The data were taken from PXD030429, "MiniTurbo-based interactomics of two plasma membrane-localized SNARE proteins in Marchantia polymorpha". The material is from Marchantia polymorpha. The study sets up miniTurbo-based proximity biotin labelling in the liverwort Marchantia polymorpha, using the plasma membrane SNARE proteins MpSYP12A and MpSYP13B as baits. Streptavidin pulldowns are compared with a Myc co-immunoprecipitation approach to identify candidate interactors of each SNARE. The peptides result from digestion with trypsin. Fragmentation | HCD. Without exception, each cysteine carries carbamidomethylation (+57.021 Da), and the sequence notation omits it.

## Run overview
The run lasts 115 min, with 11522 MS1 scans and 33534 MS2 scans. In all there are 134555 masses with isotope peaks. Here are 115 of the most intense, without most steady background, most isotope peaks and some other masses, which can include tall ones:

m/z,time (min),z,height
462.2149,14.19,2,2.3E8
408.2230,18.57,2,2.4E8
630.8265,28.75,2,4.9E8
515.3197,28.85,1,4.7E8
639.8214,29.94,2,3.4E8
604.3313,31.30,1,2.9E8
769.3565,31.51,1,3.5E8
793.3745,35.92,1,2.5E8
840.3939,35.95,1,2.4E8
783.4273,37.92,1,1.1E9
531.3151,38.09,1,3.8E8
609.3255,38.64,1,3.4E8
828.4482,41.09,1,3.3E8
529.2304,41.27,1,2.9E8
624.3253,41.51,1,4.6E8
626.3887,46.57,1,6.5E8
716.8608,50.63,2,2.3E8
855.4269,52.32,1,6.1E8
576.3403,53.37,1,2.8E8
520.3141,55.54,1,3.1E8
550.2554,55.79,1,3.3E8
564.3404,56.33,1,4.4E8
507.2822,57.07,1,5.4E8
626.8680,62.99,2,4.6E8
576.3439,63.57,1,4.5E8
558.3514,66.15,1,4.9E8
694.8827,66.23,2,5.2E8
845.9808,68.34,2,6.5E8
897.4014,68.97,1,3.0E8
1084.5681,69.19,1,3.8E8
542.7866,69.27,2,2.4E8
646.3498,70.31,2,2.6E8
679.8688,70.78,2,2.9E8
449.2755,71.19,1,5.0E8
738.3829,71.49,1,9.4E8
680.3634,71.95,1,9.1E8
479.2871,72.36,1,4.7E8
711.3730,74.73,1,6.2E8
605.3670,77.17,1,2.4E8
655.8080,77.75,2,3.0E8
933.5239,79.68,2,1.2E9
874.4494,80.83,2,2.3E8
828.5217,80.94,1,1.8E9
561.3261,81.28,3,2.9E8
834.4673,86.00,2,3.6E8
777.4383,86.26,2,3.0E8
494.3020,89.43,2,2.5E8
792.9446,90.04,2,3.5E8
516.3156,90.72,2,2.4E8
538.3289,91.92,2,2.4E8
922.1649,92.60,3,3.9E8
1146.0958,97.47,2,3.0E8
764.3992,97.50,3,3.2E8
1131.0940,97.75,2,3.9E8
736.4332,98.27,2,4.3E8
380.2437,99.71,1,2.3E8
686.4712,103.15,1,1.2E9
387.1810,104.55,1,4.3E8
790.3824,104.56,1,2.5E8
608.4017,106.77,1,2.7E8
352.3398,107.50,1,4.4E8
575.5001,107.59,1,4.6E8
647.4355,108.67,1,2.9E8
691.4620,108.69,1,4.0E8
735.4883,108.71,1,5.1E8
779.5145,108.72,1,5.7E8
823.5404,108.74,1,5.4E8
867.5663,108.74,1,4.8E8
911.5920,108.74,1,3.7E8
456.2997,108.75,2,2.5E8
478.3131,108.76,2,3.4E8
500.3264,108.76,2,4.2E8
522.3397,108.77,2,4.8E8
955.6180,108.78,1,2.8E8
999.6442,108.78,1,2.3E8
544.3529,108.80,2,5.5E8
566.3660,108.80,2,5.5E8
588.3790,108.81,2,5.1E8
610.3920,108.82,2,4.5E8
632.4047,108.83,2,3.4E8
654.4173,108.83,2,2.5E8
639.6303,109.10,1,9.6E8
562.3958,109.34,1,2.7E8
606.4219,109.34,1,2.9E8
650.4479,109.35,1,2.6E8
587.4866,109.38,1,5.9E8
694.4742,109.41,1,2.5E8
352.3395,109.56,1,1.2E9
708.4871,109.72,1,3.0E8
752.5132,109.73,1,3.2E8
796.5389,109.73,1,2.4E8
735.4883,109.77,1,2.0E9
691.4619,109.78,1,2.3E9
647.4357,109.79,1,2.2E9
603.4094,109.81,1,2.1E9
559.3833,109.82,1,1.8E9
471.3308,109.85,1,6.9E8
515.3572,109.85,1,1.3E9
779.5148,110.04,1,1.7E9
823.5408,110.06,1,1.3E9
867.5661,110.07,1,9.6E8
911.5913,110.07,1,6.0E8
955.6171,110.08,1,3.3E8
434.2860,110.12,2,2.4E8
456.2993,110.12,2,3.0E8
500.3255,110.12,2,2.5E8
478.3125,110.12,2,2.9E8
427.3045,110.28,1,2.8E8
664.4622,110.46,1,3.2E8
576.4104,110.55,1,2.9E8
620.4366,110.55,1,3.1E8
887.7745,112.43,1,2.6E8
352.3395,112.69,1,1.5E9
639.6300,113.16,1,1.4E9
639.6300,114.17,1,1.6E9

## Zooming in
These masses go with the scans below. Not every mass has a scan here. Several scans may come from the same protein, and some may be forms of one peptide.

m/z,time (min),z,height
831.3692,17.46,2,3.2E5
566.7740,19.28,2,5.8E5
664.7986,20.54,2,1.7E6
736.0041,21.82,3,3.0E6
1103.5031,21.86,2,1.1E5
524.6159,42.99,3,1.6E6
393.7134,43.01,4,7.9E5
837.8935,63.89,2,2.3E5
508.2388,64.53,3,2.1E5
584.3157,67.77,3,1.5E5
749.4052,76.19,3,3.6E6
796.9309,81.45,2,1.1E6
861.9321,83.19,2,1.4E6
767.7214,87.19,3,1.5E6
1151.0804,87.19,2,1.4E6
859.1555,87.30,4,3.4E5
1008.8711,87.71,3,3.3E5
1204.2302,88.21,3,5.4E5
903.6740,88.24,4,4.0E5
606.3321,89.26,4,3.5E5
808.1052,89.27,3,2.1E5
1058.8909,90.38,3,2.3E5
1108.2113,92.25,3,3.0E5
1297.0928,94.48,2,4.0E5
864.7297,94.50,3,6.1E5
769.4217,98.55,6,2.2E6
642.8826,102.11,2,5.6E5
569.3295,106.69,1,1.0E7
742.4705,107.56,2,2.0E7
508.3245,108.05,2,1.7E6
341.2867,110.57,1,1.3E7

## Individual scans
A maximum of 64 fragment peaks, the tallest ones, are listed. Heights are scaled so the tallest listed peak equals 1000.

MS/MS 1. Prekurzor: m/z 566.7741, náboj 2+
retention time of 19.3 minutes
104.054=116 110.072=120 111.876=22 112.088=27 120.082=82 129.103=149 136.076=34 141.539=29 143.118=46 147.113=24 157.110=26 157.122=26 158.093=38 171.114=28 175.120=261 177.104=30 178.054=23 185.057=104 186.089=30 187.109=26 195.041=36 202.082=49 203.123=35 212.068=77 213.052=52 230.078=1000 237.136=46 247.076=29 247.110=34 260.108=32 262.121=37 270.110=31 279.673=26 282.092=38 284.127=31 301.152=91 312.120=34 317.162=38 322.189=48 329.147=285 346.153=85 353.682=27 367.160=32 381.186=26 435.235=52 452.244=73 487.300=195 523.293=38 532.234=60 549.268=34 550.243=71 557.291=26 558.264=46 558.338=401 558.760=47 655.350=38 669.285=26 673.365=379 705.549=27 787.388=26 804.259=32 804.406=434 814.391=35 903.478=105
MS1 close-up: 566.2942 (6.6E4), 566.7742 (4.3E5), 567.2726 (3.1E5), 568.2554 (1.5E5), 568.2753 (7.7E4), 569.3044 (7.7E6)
Top candidate: DNVMDAPSKR (0.99)
Annotation:
m/z 230.078: b2
m/z 804.406: y7
m/z 558.338: y5
m/z 673.365: y6
m/z 329.147: b3
m/z 175.120: y1
m/z 487.300: y4
m/z 104.054: imm. M
m/z 903.478: y8
m/z 301.152: a3
m/z 212.068: b2-18
m/z 452.244: y8^2
m/z 213.052: b2-17
m/z 202.082: a2
m/z 558.760: prec-17^2 isotope
m/z 558.264: prec-17^2
m/z 655.350: y6-18
m/z 158.093: y1-17
m/z 312.120: b3-17
m/z 284.127: int. DAP
m/z 247.076: int. MD
m/z 112.088: imm. R-17
m/z 279.673: y5^2
m/z 157.110: y1-18

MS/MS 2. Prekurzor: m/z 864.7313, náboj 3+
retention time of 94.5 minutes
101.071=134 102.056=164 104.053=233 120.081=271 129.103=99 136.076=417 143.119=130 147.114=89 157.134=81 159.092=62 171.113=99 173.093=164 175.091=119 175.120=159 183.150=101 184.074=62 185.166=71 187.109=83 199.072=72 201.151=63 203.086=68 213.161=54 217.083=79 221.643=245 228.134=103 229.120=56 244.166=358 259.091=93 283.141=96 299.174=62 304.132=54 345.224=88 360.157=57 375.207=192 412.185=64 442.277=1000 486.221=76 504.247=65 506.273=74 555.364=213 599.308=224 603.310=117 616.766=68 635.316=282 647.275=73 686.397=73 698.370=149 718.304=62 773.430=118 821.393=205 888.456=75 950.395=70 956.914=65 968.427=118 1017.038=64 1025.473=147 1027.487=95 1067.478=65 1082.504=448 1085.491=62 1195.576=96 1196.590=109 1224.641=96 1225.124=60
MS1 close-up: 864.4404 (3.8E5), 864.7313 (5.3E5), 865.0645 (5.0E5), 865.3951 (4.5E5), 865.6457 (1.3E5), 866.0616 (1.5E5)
Top candidate: MATDEVASYVNSELGGFSMVEMPK (0.99)
Annotation:
m/z 1082.504: y10
m/z 136.076: imm. Y
m/z 244.166: y2
m/z 120.081: imm. F
m/z 104.053: imm. M
m/z 821.393: y7
m/z 375.207: y3
m/z 102.056: imm. E
m/z 1025.473: y9
m/z 175.091: a2
m/z 603.310: y5
m/z 228.134: int. LGG
m/z 129.103: y1-18
m/z 1195.576: y11
m/z 147.114: y1
m/z 647.275: b6
m/z 950.395: b9-18
m/z 203.086: b2
m/z 1067.478: b10
m/z 504.247: y4
m/z 718.304: b7
m/z 360.157: int. MVE
m/z 304.132: b3

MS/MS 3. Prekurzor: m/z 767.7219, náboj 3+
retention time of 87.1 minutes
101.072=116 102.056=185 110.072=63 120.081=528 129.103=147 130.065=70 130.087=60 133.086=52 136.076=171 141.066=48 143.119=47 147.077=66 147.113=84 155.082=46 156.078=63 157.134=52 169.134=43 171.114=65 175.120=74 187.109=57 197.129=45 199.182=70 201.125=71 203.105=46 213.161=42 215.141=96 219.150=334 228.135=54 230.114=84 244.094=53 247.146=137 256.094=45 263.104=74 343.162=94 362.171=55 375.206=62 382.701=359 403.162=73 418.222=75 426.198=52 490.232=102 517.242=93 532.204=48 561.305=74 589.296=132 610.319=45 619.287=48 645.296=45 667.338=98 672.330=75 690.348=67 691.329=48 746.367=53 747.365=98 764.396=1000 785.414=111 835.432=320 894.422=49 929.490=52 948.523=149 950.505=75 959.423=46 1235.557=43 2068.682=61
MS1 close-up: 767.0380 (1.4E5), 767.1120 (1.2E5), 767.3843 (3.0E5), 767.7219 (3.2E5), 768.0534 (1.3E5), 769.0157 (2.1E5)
Top candidate: FVQDVTIFDGTELAPGTNFTK at M+1 (0.99)
Annotation:
m/z 764.396: y7
m/z 120.081: imm. F
m/z 382.701: y7^2
m/z 219.150: a2
m/z 835.432: y8
m/z 102.056: imm. E
m/z 948.523: y9
m/z 129.103: y1-18
m/z 247.146: b2
m/z 589.296: b5
m/z 101.072: imm. Q
m/z 785.414: b7-18
m/z 490.232: b4
m/z 667.338: y6
m/z 747.365: y7-17
m/z 215.141: int. TI
m/z 343.162: int. VQD
m/z 517.242: int. PGTNF
m/z 147.113: y1
m/z 418.222: y8^2
m/z 950.505: b8
m/z 672.330: b6-18
m/z 263.104: int. FD
m/z 561.305: a5
m/z 201.125: int. VT
m/z 690.348: b6
m/z 375.206: b3
m/z 130.087: y1-17
m/z 228.135: int. VQ
m/z 244.094: int. QD
m/z 155.082: int. PG
m/z 197.129: int. TI-18
m/z 610.319: y5

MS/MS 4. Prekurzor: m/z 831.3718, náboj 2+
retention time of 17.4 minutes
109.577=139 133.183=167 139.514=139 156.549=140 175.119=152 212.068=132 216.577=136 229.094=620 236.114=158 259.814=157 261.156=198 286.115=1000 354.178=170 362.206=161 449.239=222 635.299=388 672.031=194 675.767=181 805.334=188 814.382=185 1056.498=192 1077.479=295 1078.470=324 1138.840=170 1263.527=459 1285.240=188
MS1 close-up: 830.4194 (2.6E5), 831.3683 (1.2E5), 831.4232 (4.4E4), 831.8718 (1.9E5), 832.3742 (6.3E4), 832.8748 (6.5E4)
Top candidate: NNGLGEGQEQGESTNK (0.99)
Annotation:
m/z 286.115: b3
m/z 229.094: b2
m/z 1263.527: y12
m/z 635.299: y6
m/z 1077.479: y10
m/z 449.239: y4
m/z 261.156: y2
m/z 362.206: y3
m/z 212.068: b2-17

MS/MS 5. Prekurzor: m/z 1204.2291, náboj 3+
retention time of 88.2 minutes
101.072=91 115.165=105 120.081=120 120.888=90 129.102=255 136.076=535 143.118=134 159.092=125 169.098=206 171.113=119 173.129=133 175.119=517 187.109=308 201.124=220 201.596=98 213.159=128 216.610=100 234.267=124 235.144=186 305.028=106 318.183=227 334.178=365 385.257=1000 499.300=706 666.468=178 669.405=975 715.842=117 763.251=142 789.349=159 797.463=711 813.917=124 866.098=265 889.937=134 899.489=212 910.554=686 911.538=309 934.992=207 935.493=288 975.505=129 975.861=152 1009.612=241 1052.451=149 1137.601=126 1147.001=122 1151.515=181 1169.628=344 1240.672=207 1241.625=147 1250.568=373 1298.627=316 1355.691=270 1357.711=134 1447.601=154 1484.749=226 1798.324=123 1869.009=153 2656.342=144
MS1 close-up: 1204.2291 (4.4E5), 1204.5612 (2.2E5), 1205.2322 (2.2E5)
Top candidate: VTYTDKDNDVVTMGDDQDLEDACVLQGLNPLR at M+1 (0.90)
Annotation:
m/z 385.257: y3
m/z 669.405: y6
m/z 797.463: y7
m/z 499.300: y4
m/z 910.554: y8
m/z 136.076: imm. Y
m/z 175.119: y1
m/z 1250.568: b11
m/z 1169.628: y10
m/z 1355.691: y12
m/z 1009.612: y9
m/z 1484.749: y13
m/z 201.124: b2
m/z 1240.672: y11
m/z 1151.515: b10
m/z 1052.451: b9
m/z 143.118: int. GL-28
m/z 173.129: a2
m/z 213.159: int. VL
m/z 171.113: int. GL
m/z 101.072: imm. Q

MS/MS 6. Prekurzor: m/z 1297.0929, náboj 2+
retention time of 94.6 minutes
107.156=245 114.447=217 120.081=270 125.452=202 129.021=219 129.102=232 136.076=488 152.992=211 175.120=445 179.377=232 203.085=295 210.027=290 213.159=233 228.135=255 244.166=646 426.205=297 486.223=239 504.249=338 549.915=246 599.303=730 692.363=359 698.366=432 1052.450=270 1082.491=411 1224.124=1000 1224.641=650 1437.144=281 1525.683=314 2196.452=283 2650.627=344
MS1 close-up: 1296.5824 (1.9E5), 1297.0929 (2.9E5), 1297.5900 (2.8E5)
Top candidate: MATDEVASYVNSELGGFSMVEMPK at M+1 (0.60)
Annotation:
m/z 244.166: y2
m/z 136.076: imm. Y
m/z 1082.491: y10
m/z 504.249: y4
m/z 1525.683: y14
m/z 203.085: b2
m/z 120.081: imm. F
m/z 228.135: int. LGG
m/z 129.102: y1-18

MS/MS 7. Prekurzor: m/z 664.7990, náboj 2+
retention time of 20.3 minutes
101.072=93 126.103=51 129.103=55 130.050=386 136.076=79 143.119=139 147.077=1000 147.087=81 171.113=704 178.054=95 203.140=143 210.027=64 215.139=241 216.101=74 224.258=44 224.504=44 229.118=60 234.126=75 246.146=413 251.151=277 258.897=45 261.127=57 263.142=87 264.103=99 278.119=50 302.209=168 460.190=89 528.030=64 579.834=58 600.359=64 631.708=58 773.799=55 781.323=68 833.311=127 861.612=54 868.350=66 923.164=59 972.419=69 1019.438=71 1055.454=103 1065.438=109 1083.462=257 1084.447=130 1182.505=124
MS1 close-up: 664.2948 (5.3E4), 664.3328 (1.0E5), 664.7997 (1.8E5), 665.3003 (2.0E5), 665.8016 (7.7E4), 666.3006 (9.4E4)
Top candidate: IHPTDCGSSQVQ (0.85)
Annotation:
m/z 147.077: y1
m/z 246.146: y2
m/z 130.050: y1-17
m/z 251.151: b2
m/z 1083.462: b10
m/z 1182.505: b11
m/z 1065.438: b10-18
m/z 1055.454: a10
m/z 101.072: imm. Q
m/z 781.323: b7
m/z 868.350: b8
m/z 229.118: y2-17

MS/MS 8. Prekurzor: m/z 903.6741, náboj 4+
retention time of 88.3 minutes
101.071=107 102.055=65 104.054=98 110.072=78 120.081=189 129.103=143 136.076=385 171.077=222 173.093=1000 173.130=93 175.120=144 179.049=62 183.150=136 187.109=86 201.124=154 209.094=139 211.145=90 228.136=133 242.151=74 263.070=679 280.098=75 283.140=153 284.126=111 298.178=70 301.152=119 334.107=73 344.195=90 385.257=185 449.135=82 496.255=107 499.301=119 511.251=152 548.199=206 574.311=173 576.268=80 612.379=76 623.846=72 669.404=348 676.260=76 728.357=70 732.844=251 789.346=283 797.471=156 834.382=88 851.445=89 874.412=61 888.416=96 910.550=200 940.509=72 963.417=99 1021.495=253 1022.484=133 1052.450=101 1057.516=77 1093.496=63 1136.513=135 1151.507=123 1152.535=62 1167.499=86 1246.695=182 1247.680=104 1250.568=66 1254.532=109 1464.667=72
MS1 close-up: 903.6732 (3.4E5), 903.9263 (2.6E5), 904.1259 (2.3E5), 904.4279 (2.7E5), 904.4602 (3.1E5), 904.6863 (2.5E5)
Top candidate: VTYTDKDNDVVTMGDDQDLEDACVLQGLNPLR at M+2 (0.90)
Annotation:
m/z 136.076: imm. Y
m/z 669.404: y6
m/z 732.844: b13-18^2
m/z 910.550: y8
m/z 385.257: y3
m/z 797.471: y7
m/z 201.124: b2
m/z 175.120: y1
m/z 1151.507: b10
m/z 499.301: y4
m/z 101.071: imm. Q
m/z 1052.450: b9
m/z 104.054: imm. M
m/z 173.130: a2
m/z 576.268: b10^2
m/z 612.379: y5
m/z 1464.667: b13-18
m/z 298.178: y5-17^2
m/z 1250.568: b11
m/z 102.055: imm. E

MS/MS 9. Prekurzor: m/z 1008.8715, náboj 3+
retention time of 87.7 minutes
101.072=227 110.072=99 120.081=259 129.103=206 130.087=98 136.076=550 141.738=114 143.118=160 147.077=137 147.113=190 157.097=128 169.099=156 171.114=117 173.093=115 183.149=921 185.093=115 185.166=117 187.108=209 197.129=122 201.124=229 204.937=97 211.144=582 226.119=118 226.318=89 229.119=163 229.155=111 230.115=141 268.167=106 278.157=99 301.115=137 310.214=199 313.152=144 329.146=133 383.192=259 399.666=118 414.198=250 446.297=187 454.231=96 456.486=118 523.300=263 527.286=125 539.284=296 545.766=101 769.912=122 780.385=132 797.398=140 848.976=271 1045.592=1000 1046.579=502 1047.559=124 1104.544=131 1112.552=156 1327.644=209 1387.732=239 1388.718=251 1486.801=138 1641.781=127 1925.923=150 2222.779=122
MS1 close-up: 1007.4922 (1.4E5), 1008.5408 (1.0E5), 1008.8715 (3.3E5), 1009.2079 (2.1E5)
Top candidate: IDANLGNVDSLSQPIVGGDLPSQTSVSLVK at M+1 (0.90)
Annotation:
m/z 1045.592: y10
m/z 539.284: int. PIVGGD
m/z 848.976: y17^2
m/z 523.300: y10^2
m/z 383.192: int. GDLP
m/z 414.198: b4
m/z 1387.732: y14
m/z 201.124: a2
m/z 101.072: imm. Q
m/z 1327.644: b13
m/z 129.103: y1-18
m/z 310.214: int. PIV
m/z 147.113: y1
m/z 446.297: y4
m/z 229.119: b2
m/z 1112.552: b11
m/z 313.152: int. SQP
m/z 1486.801: y15
m/z 301.115: int. DAN
m/z 329.146: int. NVD
m/z 780.385: b8-17
m/z 527.286: b5
m/z 1047.559: y21-18^2
m/z 229.155: y2-17
m/z 130.087: y1-17

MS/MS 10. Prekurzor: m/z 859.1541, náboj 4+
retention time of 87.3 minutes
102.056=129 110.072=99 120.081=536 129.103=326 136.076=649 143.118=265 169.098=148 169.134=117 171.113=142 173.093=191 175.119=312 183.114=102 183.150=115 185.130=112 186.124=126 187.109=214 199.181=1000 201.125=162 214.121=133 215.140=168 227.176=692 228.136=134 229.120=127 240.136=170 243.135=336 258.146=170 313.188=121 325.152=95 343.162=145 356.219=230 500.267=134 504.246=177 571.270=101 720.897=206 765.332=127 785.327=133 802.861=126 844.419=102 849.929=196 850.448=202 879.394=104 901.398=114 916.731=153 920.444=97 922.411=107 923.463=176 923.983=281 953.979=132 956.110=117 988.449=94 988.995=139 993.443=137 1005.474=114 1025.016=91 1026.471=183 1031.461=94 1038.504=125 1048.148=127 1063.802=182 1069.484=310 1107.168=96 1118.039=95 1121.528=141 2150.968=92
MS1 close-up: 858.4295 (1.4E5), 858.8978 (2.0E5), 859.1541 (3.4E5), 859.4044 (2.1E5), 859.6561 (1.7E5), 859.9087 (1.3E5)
Top candidate: ILEVNVEGEDKFASTAAELCDKLDGM[Oxidation]GFSDR at M+1 (0.85); alternatively ILEVN[Deamidated]VEGEDKFASTAAELCDKLDGM[Oxidation]GFSDR (0.05)
The 1 Da shift has two readings: isotope or deamidation.
Annotation for the first candidate:
m/z 199.181: a2
m/z 227.176: b2
m/z 120.081: imm. F
m/z 175.119: y1
m/z 1069.484: y29^3
m/z 356.219: b3
m/z 1026.471: y28^3
m/z 343.162: int. EVN
m/z 993.443: y27^3
m/z 785.327: y7
m/z 102.056: imm. E
m/z 313.188: int. VNV
m/z 922.411: y25^3
m/z 879.394: y24^3
m/z 571.270: y10^2
m/z 1107.168: y30^3
m/z 325.152: int. EVN-18

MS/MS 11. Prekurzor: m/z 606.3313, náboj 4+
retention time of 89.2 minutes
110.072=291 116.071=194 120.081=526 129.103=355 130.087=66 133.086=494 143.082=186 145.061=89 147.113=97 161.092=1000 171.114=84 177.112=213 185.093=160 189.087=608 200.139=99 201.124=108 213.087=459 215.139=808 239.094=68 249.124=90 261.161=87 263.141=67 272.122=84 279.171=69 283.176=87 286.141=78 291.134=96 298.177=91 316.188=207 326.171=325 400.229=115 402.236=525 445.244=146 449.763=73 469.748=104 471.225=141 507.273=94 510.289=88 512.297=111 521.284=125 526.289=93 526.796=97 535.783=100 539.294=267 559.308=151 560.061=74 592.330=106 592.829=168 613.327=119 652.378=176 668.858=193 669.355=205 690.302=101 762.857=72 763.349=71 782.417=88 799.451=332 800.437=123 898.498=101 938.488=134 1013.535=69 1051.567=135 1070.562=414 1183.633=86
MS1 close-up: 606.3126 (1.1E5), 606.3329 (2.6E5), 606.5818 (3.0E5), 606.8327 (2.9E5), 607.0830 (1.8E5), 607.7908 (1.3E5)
Top candidate: TSPDLLAKGENIIGDVFIHPSAK (0.99)
Annotation:
m/z 161.092: a2
m/z 189.087: b2
m/z 120.081: imm. F
m/z 402.236: y4
m/z 213.087: int. PD
m/z 1070.562: y10
m/z 129.103: y1-18
m/z 799.451: y7
m/z 326.171: int. PDL
m/z 110.072: imm. H
m/z 539.294: y5
m/z 652.378: y6
m/z 185.093: int. SP
m/z 559.308: y21^4
m/z 521.284: y5-18
m/z 400.229: y7^2
m/z 201.124: y2-17
m/z 592.330: y11^2
m/z 898.498: y8
m/z 535.783: y10^2
m/z 200.139: y2-18
m/z 147.113: y1
m/z 507.273: y9^2
m/z 510.289: int. PDLLA
m/z 782.417: y7-17
m/z 261.161: int. FI
m/z 1183.633: y11
m/z 272.122: int. GDV
m/z 171.114: int. IG
m/z 286.141: b3
m/z 449.763: y8^2
m/z 1013.535: y9
m/z 130.087: y1-17

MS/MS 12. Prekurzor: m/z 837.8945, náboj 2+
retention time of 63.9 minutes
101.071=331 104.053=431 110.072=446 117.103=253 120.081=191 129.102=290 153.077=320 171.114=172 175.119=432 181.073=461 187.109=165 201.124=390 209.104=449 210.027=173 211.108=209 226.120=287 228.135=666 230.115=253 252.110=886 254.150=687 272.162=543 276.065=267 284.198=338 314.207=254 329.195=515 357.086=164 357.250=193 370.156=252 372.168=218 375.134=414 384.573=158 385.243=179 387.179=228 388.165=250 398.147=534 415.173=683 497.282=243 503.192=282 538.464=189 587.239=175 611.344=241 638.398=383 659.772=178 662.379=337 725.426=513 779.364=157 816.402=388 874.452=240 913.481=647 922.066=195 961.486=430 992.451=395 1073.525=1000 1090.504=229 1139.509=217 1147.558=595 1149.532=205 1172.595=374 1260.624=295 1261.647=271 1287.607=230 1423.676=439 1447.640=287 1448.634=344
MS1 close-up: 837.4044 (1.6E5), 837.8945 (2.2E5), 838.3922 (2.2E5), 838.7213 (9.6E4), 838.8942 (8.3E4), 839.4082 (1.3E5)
Top candidate: VQCDVCGMSPIVGPR (0.99)
Annotation:
m/z 1073.525: y10
m/z 254.150: int. VGP
m/z 228.135: b2
m/z 913.481: y9
m/z 329.195: y3
m/z 725.426: y7
m/z 175.119: y1
m/z 104.053: imm. M
m/z 375.134: int. CDV
m/z 638.398: y6
m/z 1172.595: y11
m/z 1448.634: y13 isotope
m/z 101.071: imm. Q
m/z 1447.640: y13
m/z 503.192: b4
m/z 370.156: b3-18
m/z 388.165: b3
m/z 1287.607: y12
m/z 211.108: b2-17
m/z 779.364: y14-18^2

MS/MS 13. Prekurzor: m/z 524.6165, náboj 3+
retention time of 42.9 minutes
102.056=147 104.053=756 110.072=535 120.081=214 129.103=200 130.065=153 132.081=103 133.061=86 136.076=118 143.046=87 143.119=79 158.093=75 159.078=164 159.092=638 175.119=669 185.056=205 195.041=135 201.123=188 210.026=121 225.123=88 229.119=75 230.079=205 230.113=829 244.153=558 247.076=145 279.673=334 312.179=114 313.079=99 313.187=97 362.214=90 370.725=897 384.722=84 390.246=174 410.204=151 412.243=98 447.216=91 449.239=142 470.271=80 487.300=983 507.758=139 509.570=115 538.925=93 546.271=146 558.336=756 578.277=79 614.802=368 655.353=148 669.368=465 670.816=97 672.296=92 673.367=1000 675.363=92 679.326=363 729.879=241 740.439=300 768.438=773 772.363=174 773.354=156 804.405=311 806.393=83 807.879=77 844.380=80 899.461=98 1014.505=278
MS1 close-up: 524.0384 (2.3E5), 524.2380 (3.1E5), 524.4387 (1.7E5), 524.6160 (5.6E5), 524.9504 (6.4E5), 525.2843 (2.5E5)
Against scan 1, the neutral mass is about 439.29 Da heavier. Shared peaks include that scan's y1, y4, y5, y5^2, y6 and y7. Moved by the same mass: scan 1's b2 to 669.368 (b6 here), b3 to 768.438 (b7 here).
Top candidate: LGLRDNVMDAPSKR (0.99)
Annotation:
m/z 673.367: y6
m/z 487.300: y4
m/z 768.438: b7
m/z 104.053: imm. M
m/z 558.336: y5
m/z 175.119: y1
m/z 244.153: y4^2
m/z 669.368: b6
m/z 279.673: y5^2
m/z 804.405: y7
m/z 740.439: a7
m/z 1014.505: b9
m/z 729.879: y13^2
m/z 230.079: int. DN
m/z 390.246: y3
m/z 655.353: y6-18
m/z 247.076: int. MD
m/z 507.758: b9^2
m/z 313.187: int. PSK
m/z 384.722: b7^2
m/z 470.271: y4-17
m/z 143.119: a2
m/z 158.093: y1-17

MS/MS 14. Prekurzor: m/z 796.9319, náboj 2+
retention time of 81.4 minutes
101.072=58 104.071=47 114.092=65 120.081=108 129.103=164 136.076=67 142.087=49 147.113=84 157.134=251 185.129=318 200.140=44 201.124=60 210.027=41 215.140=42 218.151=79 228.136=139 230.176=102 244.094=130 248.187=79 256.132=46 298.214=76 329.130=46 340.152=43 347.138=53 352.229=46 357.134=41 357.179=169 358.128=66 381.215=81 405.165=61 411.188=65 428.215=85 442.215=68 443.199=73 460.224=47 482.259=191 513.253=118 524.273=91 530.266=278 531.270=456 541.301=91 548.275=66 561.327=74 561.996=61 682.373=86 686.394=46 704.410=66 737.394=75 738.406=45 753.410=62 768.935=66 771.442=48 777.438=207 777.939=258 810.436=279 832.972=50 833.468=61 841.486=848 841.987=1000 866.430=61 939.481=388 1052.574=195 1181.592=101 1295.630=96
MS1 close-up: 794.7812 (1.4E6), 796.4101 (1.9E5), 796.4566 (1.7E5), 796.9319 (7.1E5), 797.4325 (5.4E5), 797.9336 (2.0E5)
Top candidate: ALLNEIEGASITYAK (0.99)
Annotation:
m/z 939.481: y9
m/z 185.129: b2
m/z 810.436: y8
m/z 157.134: a2
m/z 1052.574: y10
m/z 482.259: y4
m/z 357.179: int. LNE
m/z 129.103: y1-18
m/z 1181.592: y11
m/z 1295.630: y12
m/z 541.301: b5
m/z 524.273: b5-17
m/z 682.373: y6
m/z 147.113: y1
m/z 381.215: y3
m/z 218.151: y2
m/z 298.214: b3
m/z 136.076: imm. Y
m/z 753.410: y7
m/z 201.124: y2-17
m/z 200.140: y2-18

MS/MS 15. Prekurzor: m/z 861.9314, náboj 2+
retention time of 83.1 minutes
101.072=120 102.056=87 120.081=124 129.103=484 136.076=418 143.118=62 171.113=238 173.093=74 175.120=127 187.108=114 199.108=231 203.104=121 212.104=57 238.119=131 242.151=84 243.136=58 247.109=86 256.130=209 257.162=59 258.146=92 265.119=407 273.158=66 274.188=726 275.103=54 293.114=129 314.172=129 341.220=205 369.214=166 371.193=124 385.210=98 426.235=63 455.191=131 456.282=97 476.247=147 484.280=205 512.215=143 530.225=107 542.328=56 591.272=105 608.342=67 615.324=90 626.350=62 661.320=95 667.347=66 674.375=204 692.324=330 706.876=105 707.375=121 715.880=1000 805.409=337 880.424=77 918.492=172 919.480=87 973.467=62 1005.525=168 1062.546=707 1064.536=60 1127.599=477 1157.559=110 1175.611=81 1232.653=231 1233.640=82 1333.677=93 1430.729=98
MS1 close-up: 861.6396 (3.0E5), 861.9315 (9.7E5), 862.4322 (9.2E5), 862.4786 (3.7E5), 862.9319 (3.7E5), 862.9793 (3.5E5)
Top candidate: EYPTGLGSLLTDSDVR (0.99)
Annotation:
m/z 715.880: y14^2
m/z 274.188: y2
m/z 1062.546: y10
m/z 136.076: imm. Y
m/z 265.119: a2
m/z 805.409: y7
m/z 692.324: y6
m/z 1232.653: y12
m/z 199.108: int. PT
m/z 256.130: int. PTG
m/z 918.492: y8
m/z 1005.525: y9
m/z 369.214: int. PTGL
m/z 476.247: y4
m/z 238.119: int. PTG-18
m/z 293.114: b2
m/z 175.120: y1
m/z 707.375: y14-17^2
m/z 530.225: b5-18
m/z 591.272: y5
m/z 706.876: y14-18^2
m/z 661.320: b6
m/z 258.146: int. LGS
m/z 102.056: a1
m/z 667.347: y13^2
m/z 426.235: int. PTGLG
m/z 257.162: y2-17
m/z 275.103: b2-18
Further peaks fit a co-eluting peptide: AVAELIPNELPTIDTK [z=2] - b2 171.113, b3 242.151, b4 371.193, b5 484.280, y6 674.375, y10 1127.599

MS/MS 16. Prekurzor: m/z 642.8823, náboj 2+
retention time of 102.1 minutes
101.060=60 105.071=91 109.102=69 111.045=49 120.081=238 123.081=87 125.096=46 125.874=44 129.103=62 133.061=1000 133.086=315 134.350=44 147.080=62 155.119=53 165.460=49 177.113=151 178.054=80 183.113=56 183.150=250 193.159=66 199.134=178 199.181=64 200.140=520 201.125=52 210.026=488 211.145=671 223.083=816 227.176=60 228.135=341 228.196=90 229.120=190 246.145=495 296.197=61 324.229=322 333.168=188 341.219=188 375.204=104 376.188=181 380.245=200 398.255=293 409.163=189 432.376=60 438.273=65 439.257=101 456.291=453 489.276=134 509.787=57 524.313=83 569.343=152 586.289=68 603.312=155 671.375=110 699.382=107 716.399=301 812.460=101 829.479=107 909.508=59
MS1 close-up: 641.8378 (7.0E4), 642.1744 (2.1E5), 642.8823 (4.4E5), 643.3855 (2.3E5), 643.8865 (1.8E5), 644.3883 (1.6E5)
Top candidate: NLIDLFIPLIN (0.95)
Annotation:
m/z 133.061: y1
m/z 200.140: a2
m/z 246.145: y2
m/z 228.135: b2
m/z 324.229: int. IPL
m/z 716.399: b6
m/z 120.081: imm. F
m/z 229.120: y2-17
m/z 341.219: b3
m/z 376.188: int. DLF
m/z 489.276: int. IDLF
m/z 829.479: b7
m/z 439.257: y4-17
m/z 812.460: b7-17
m/z 438.273: y4-18
m/z 909.508: b8-17

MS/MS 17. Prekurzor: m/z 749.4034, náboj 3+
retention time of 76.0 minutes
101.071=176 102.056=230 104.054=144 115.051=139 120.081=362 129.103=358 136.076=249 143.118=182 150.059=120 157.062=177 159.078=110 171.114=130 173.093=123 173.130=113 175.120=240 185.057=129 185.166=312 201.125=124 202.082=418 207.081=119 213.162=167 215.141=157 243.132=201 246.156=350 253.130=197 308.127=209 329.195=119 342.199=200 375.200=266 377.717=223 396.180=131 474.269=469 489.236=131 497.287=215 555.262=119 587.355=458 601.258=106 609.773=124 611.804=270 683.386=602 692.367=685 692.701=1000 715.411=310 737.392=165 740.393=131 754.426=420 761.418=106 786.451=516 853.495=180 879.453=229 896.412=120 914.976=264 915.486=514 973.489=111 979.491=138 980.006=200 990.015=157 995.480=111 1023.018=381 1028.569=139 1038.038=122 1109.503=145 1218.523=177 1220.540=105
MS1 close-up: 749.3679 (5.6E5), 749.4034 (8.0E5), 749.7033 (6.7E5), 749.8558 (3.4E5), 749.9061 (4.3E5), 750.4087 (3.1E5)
Top candidate: GLPPGEEVEASVNLVAPEKPGR at M+1 (0.90)
Annotation:
m/z 692.701: y20^3 isotope
m/z 692.367: y20^3
m/z 683.386: y6
m/z 754.426: y7
m/z 175.120: y1
m/z 102.056: imm. E
m/z 377.717: y7^2
m/z 342.199: y6^2
m/z 143.118: a2
m/z 853.495: y8
m/z 737.392: y7-17
m/z 979.491: b10
m/z 171.114: b2
m/z 1038.038: y20^2
m/z 329.195: y3

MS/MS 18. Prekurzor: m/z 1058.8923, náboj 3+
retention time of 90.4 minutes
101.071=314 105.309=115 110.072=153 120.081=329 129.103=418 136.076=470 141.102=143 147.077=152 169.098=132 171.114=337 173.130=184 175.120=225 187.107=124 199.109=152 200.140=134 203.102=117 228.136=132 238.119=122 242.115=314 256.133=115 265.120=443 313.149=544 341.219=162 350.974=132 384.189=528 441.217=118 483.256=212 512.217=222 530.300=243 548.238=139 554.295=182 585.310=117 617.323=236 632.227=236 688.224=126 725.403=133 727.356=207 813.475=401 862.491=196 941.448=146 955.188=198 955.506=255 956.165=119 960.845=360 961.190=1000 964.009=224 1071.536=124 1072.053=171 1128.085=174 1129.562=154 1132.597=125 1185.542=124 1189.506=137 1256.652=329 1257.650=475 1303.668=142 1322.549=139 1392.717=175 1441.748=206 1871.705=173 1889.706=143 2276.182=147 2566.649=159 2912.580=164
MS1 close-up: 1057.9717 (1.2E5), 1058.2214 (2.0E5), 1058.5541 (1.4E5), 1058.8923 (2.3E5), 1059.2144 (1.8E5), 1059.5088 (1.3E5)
Top candidate: EYPTGLGSLLTDSDVRVLGSGPEIVSPGQTK at M+2 (0.90)
Annotation:
m/z 1257.650: y13 isotope
m/z 136.076: imm. Y
m/z 265.120: a2
m/z 129.103: y1-18
m/z 960.845: y29^3
m/z 1256.652: y13
m/z 101.071: imm. Q
m/z 530.300: y5
m/z 617.323: y6
m/z 862.491: y17^2
m/z 1128.085: y22^2
m/z 548.238: b5
m/z 1132.597: b11
m/z 1071.536: y21^2

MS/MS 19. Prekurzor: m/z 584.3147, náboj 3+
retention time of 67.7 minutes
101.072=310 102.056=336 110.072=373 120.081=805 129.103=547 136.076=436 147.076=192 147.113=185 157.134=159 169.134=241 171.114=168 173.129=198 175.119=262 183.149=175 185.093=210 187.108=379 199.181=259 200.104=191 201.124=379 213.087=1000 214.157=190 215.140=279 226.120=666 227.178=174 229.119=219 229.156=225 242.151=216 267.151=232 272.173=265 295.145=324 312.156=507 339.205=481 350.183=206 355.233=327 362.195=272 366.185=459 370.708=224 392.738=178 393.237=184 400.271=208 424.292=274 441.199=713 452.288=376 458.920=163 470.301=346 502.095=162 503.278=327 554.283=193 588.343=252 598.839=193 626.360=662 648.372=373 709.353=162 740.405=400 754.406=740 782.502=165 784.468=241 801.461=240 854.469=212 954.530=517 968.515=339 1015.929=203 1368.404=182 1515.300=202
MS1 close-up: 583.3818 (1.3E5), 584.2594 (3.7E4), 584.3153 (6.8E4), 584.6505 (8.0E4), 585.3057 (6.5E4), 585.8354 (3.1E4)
Top candidate: GSVPDVEITINPEKPR (0.99)
Annotation:
m/z 754.406: y13^2
m/z 441.199: int. PDVE
m/z 226.120: b3-18
m/z 626.360: y5
m/z 954.530: y8
m/z 312.156: int. VPD
m/z 740.405: y6
m/z 648.372: y11^2
m/z 102.056: imm. E
m/z 503.278: y13^3
m/z 362.195: y6-17^2
m/z 272.173: y2
m/z 175.119: y1
m/z 370.708: y6^2
m/z 400.271: y3
m/z 554.283: int. PDVEI
m/z 598.839: y10^2

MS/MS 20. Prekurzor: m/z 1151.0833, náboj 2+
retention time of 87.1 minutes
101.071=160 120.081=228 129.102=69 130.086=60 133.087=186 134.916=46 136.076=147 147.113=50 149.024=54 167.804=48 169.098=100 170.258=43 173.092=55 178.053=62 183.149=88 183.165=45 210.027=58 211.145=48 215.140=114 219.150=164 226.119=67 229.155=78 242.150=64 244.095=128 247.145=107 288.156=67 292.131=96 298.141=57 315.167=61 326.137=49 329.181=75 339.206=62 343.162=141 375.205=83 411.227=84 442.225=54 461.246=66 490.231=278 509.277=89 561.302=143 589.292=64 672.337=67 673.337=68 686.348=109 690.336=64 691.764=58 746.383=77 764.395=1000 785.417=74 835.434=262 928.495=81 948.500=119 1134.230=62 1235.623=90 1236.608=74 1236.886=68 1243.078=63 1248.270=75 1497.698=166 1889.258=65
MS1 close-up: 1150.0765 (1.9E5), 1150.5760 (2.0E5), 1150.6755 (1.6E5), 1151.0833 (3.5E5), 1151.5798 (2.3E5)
Top candidate: FVQDVTIFDGTELAPGTNFTK at M+1 (0.99)
Annotation:
m/z 764.395: y7
m/z 490.231: b4
m/z 835.434: y8
m/z 120.081: imm. F
m/z 1497.698: y14
m/z 219.150: a2
m/z 101.071: imm. Q
m/z 561.302: a5
m/z 343.162: int. VQD
m/z 244.095: int. QD
m/z 948.500: y9
m/z 215.140: int. TI
m/z 247.145: b2
m/z 169.098: int. AP
m/z 1235.623: y12
m/z 509.277: y4
m/z 411.227: int. ELAP
m/z 375.205: b3
m/z 746.383: y7-18
m/z 785.417: b7-18
m/z 129.102: y1-18
m/z 673.337: b6-18 isotope
m/z 226.119: int. APG
m/z 672.337: b6-18
m/z 690.336: b6
m/z 589.292: b5
m/z 339.206: int. LAPG
m/z 130.086: y1-17
m/z 147.113: y1

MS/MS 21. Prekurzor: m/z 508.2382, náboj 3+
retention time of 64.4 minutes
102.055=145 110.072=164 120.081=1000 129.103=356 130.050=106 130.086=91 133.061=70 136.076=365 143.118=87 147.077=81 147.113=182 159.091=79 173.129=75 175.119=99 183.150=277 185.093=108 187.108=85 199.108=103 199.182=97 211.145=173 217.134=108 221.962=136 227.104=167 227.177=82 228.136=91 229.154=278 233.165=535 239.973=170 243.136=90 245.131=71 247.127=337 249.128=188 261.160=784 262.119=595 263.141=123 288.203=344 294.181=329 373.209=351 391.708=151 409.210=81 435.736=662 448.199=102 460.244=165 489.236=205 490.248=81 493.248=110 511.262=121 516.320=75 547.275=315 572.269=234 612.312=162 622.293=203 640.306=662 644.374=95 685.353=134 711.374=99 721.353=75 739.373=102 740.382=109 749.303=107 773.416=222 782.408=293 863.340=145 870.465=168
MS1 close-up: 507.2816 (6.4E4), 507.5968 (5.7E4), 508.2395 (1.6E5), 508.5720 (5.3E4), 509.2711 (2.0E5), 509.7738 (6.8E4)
Top candidate: YFHWDNLSSPEK (0.95)
Annotation:
m/z 120.081: imm. F
m/z 136.076: imm. Y
m/z 129.103: y1-18
m/z 373.209: y3
m/z 547.275: y5
m/z 147.113: y1
m/z 460.244: y4
m/z 110.072: imm. H
m/z 102.055: imm. E
m/z 749.303: b5
m/z 448.199: b3
m/z 130.086: y1-17
m/z 187.108: y3^2
m/z 159.091: imm. W

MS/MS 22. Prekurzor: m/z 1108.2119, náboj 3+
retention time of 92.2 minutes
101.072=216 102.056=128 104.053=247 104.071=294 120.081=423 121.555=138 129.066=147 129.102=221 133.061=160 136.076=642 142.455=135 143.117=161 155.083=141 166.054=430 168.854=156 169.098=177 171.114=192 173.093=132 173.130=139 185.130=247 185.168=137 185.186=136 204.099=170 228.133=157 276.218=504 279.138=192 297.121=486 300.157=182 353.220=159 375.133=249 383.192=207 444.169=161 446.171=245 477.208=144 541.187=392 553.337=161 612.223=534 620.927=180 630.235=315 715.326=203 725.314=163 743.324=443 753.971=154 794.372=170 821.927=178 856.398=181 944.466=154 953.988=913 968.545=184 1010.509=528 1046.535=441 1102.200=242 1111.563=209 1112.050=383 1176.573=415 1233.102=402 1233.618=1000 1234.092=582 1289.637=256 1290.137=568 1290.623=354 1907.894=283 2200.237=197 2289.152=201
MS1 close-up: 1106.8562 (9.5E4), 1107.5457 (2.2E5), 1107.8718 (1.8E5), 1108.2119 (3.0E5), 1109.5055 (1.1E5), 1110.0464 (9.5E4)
Top candidate: EGQEDALINEMALPSTVEALAKEDTSSSGSLK at M+2 (0.60)
Annotation:
m/z 953.988: y19^2
m/z 1290.137: y25^2 isotope
m/z 612.223: b6-18
m/z 1010.509: y20^2
m/z 297.121: b3-18
m/z 743.324: b7
m/z 1233.102: y24^2
m/z 541.187: b5-18
m/z 630.235: b6
m/z 1289.637: y25^2
m/z 375.133: int. NEM
m/z 104.053: imm. M
m/z 446.171: int. NEMA
m/z 129.102: y1-18
m/z 101.072: imm. Q
m/z 1111.563: y22^2
m/z 715.326: a7
m/z 300.157: int. DAL
m/z 856.398: b8
m/z 725.314: b7-18
m/z 444.169: b4
m/z 102.056: a1

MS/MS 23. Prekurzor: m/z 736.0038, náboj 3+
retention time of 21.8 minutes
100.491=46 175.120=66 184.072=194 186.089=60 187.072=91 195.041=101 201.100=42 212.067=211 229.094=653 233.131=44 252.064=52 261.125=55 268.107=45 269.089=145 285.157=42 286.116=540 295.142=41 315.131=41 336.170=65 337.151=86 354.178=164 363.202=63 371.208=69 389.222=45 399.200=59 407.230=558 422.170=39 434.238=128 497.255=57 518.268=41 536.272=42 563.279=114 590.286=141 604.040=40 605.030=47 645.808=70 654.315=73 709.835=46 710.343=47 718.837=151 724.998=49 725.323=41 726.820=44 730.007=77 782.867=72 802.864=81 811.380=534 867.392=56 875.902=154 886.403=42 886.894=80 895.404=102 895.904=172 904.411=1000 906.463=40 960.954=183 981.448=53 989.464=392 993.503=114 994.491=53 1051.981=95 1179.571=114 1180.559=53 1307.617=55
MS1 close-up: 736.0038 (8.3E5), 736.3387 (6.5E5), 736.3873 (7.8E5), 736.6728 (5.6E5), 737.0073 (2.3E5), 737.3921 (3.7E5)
Compared with scan 4, this peptide measures about 544.26 Da heavier. The peaks in common include scan 4's b2 and b3. Moved by the same mass: scan 4's y3 to 906.463 (y8 here), y4 to 993.503 (y9 here), y6 to 1179.571 (y11 here).
Top candidate: NNGLGEGQEQGESTNKEASTR (0.99)
Annotation:
m/z 904.411: y17^2
m/z 229.094: b2
m/z 286.116: b3
m/z 811.380: y15^2
m/z 989.464: y19^2
m/z 212.067: b2-17
m/z 960.954: y18^2
m/z 895.904: y17-17^2
m/z 875.902: y16^2
m/z 718.837: y13^2
m/z 269.089: b3-17
m/z 590.286: y11^2
m/z 434.238: y4
m/z 563.279: y5
m/z 1179.571: y11
m/z 993.503: y9
m/z 895.404: y17-18^2
m/z 187.072: int. GE
m/z 802.864: y15-17^2
m/z 886.894: b17^2
m/z 730.007: prec-18^3
m/z 654.315: y12^2
m/z 782.867: y14^2
m/z 645.808: y12-17^2
m/z 371.208: a4
m/z 175.120: y1
m/z 363.202: y3
m/z 186.089: int. GQ
m/z 399.200: b4
m/z 497.255: y9^2
m/z 867.392: y16-17^2
m/z 1307.617: y12
m/z 710.343: y13-18^2 isotope
m/z 709.835: y13-18^2
m/z 268.107: b3-18
m/z 201.100: a2
m/z 285.157: int. NGL
m/z 315.131: int. EGQ
m/z 906.463: y8

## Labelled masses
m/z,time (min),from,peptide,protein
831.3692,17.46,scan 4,NNGLGEGQEQGESTNK,Small ribosomal subunit protein uS15c (A0AAF6ATH0)
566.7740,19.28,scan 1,DNVMDAPSKR,Small ribosomal subunit protein uS15c (A0AAF6ATH0)
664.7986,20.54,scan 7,IHPTDCGSSQVQ,Small ribosomal subunit protein uS15c (A0AAF6ATH0)
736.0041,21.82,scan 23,NNGLGEGQEQGESTNKEASTR,Small ribosomal subunit protein uS15c (A0AAF6ATH0)
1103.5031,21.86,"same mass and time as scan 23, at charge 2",NNGLGEGQEQGESTNKEASTR,Small ribosomal subunit protein uS15c (A0AAF6ATH0)
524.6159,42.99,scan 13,LGLRDNVMDAPSKR,Small ribosomal subunit protein uS15c (A0AAF6ATH0)
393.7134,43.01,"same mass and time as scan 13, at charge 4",LGLRDNVMDAPSKR,Small ribosomal subunit protein uS15c (A0AAF6ATH0)
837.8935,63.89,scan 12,VQCDVCGMSPIVGPR,ZZ-type domain-containing protein (A0A176WEE7)
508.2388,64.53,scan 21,YFHWDNLSSPEK,Small ribosomal subunit protein uS15c (A0AAF6ATH0)
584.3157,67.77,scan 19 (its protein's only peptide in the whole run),GSVPDVEITINPEKPR,Selenoprotein H (A0A176VHG2) (rests on one peptide)
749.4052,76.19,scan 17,GLPPGEEVEASVNLVAPEKPGR at M+1,ZZ-type domain-containing protein (A0A176WEE7)
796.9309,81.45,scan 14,ALLNEIEGASITYAK,rpoA
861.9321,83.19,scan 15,EYPTGLGSLLTDSDVR,ZZ-type domain-containing protein (A0A176WEE7)
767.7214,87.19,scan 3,FVQDVTIFDGTELAPGTNFTK at M+1,ZZ-type domain-containing protein (A0A176WEE7)
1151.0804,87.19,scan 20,FVQDVTIFDGTELAPGTNFTK at M+1,ZZ-type domain-containing protein (A0A176WEE7)
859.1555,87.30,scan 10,ILEVNVEGEDKFASTAAELCDKLDGM[Oxidation]GFSDR at M+1,ZZ-type domain-containing protein (A0A176WEE7)
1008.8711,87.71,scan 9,IDANLGNVDSLSQPIVGGDLPSQTSVSLVK at M+1,ZZ-type domain-containing protein (A0A176WEE7)
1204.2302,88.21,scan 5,VTYTDKDNDVVTMGDDQDLEDACVLQGLNPLR at M+1,ZZ-type domain-containing protein (A0A176WEE7)
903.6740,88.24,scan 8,VTYTDKDNDVVTMGDDQDLEDACVLQGLNPLR at M+2,ZZ-type domain-containing protein (A0A176WEE7)
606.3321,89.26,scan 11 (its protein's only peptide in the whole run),TSPDLLAKGENIIGDVFIHPSAK,Nucleotidyl transferase domain-containing protein (A0AAF6BLX8) (rests on one peptide)
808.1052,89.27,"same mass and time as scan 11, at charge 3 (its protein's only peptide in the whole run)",TSPDLLAKGENIIGDVFIHPSAK,Nucleotidyl transferase domain-containing protein (A0AAF6BLX8) (rests on one peptide)
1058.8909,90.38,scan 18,EYPTGLGSLLTDSDVRVLGSGPEIVSPGQTK at M+2,ZZ-type domain-containing protein (A0A176WEE7)
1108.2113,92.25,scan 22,EGQEDALINEMALPSTVEALAKEDTSSSGSLK at M+2 (uncertain),"ZZ-type domain-containing protein (A0A176WEE7), if the peptide is right"
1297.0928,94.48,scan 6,MATDEVASYVNSELGGFSMVEMPK at M+1 (uncertain),"ZZ-type domain-containing protein (A0A176WEE7), if the peptide is right"
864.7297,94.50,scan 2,MATDEVASYVNSELGGFSMVEMPK,ZZ-type domain-containing protein (A0A176WEE7)
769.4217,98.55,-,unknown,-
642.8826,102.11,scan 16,NLIDLFIPLIN,rpoA
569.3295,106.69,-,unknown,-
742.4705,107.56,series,"probably an ethoxylated polymer, in a series 44.026 Da apart in neutral mass",-
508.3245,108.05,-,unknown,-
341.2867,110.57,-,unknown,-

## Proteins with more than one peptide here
- Scans 1, 4, 7, 13, 21 and 23: 6 peptides of Small ribosomal subunit protein uS15c (Mp_1g23490, A0AAF6ATH0). These scans cover residues 102-122, 221-232, 246-257 and 314-327 of its 327 residues.
- Scans 2, 3, 5, 8, 9, 10, 12, 15, 17, 18 and 20: 9 peptides of ZZ-type domain-containing protein (AXG93_1962s1510, A0A176WEE7). These scans cover residues 56-87, 241-255, 372-392, 432-453, 543-573, 616-645, 648-671 and 694-724 of its 804 residues. Scans 6 and 22 may belong here too.
- Scans 14 and 16: 2 peptides of DNA-directed RNA polymerase subunit alpha (rpoA, P06270). These scans cover residues 52-66 and 221-231 of its 340 residues.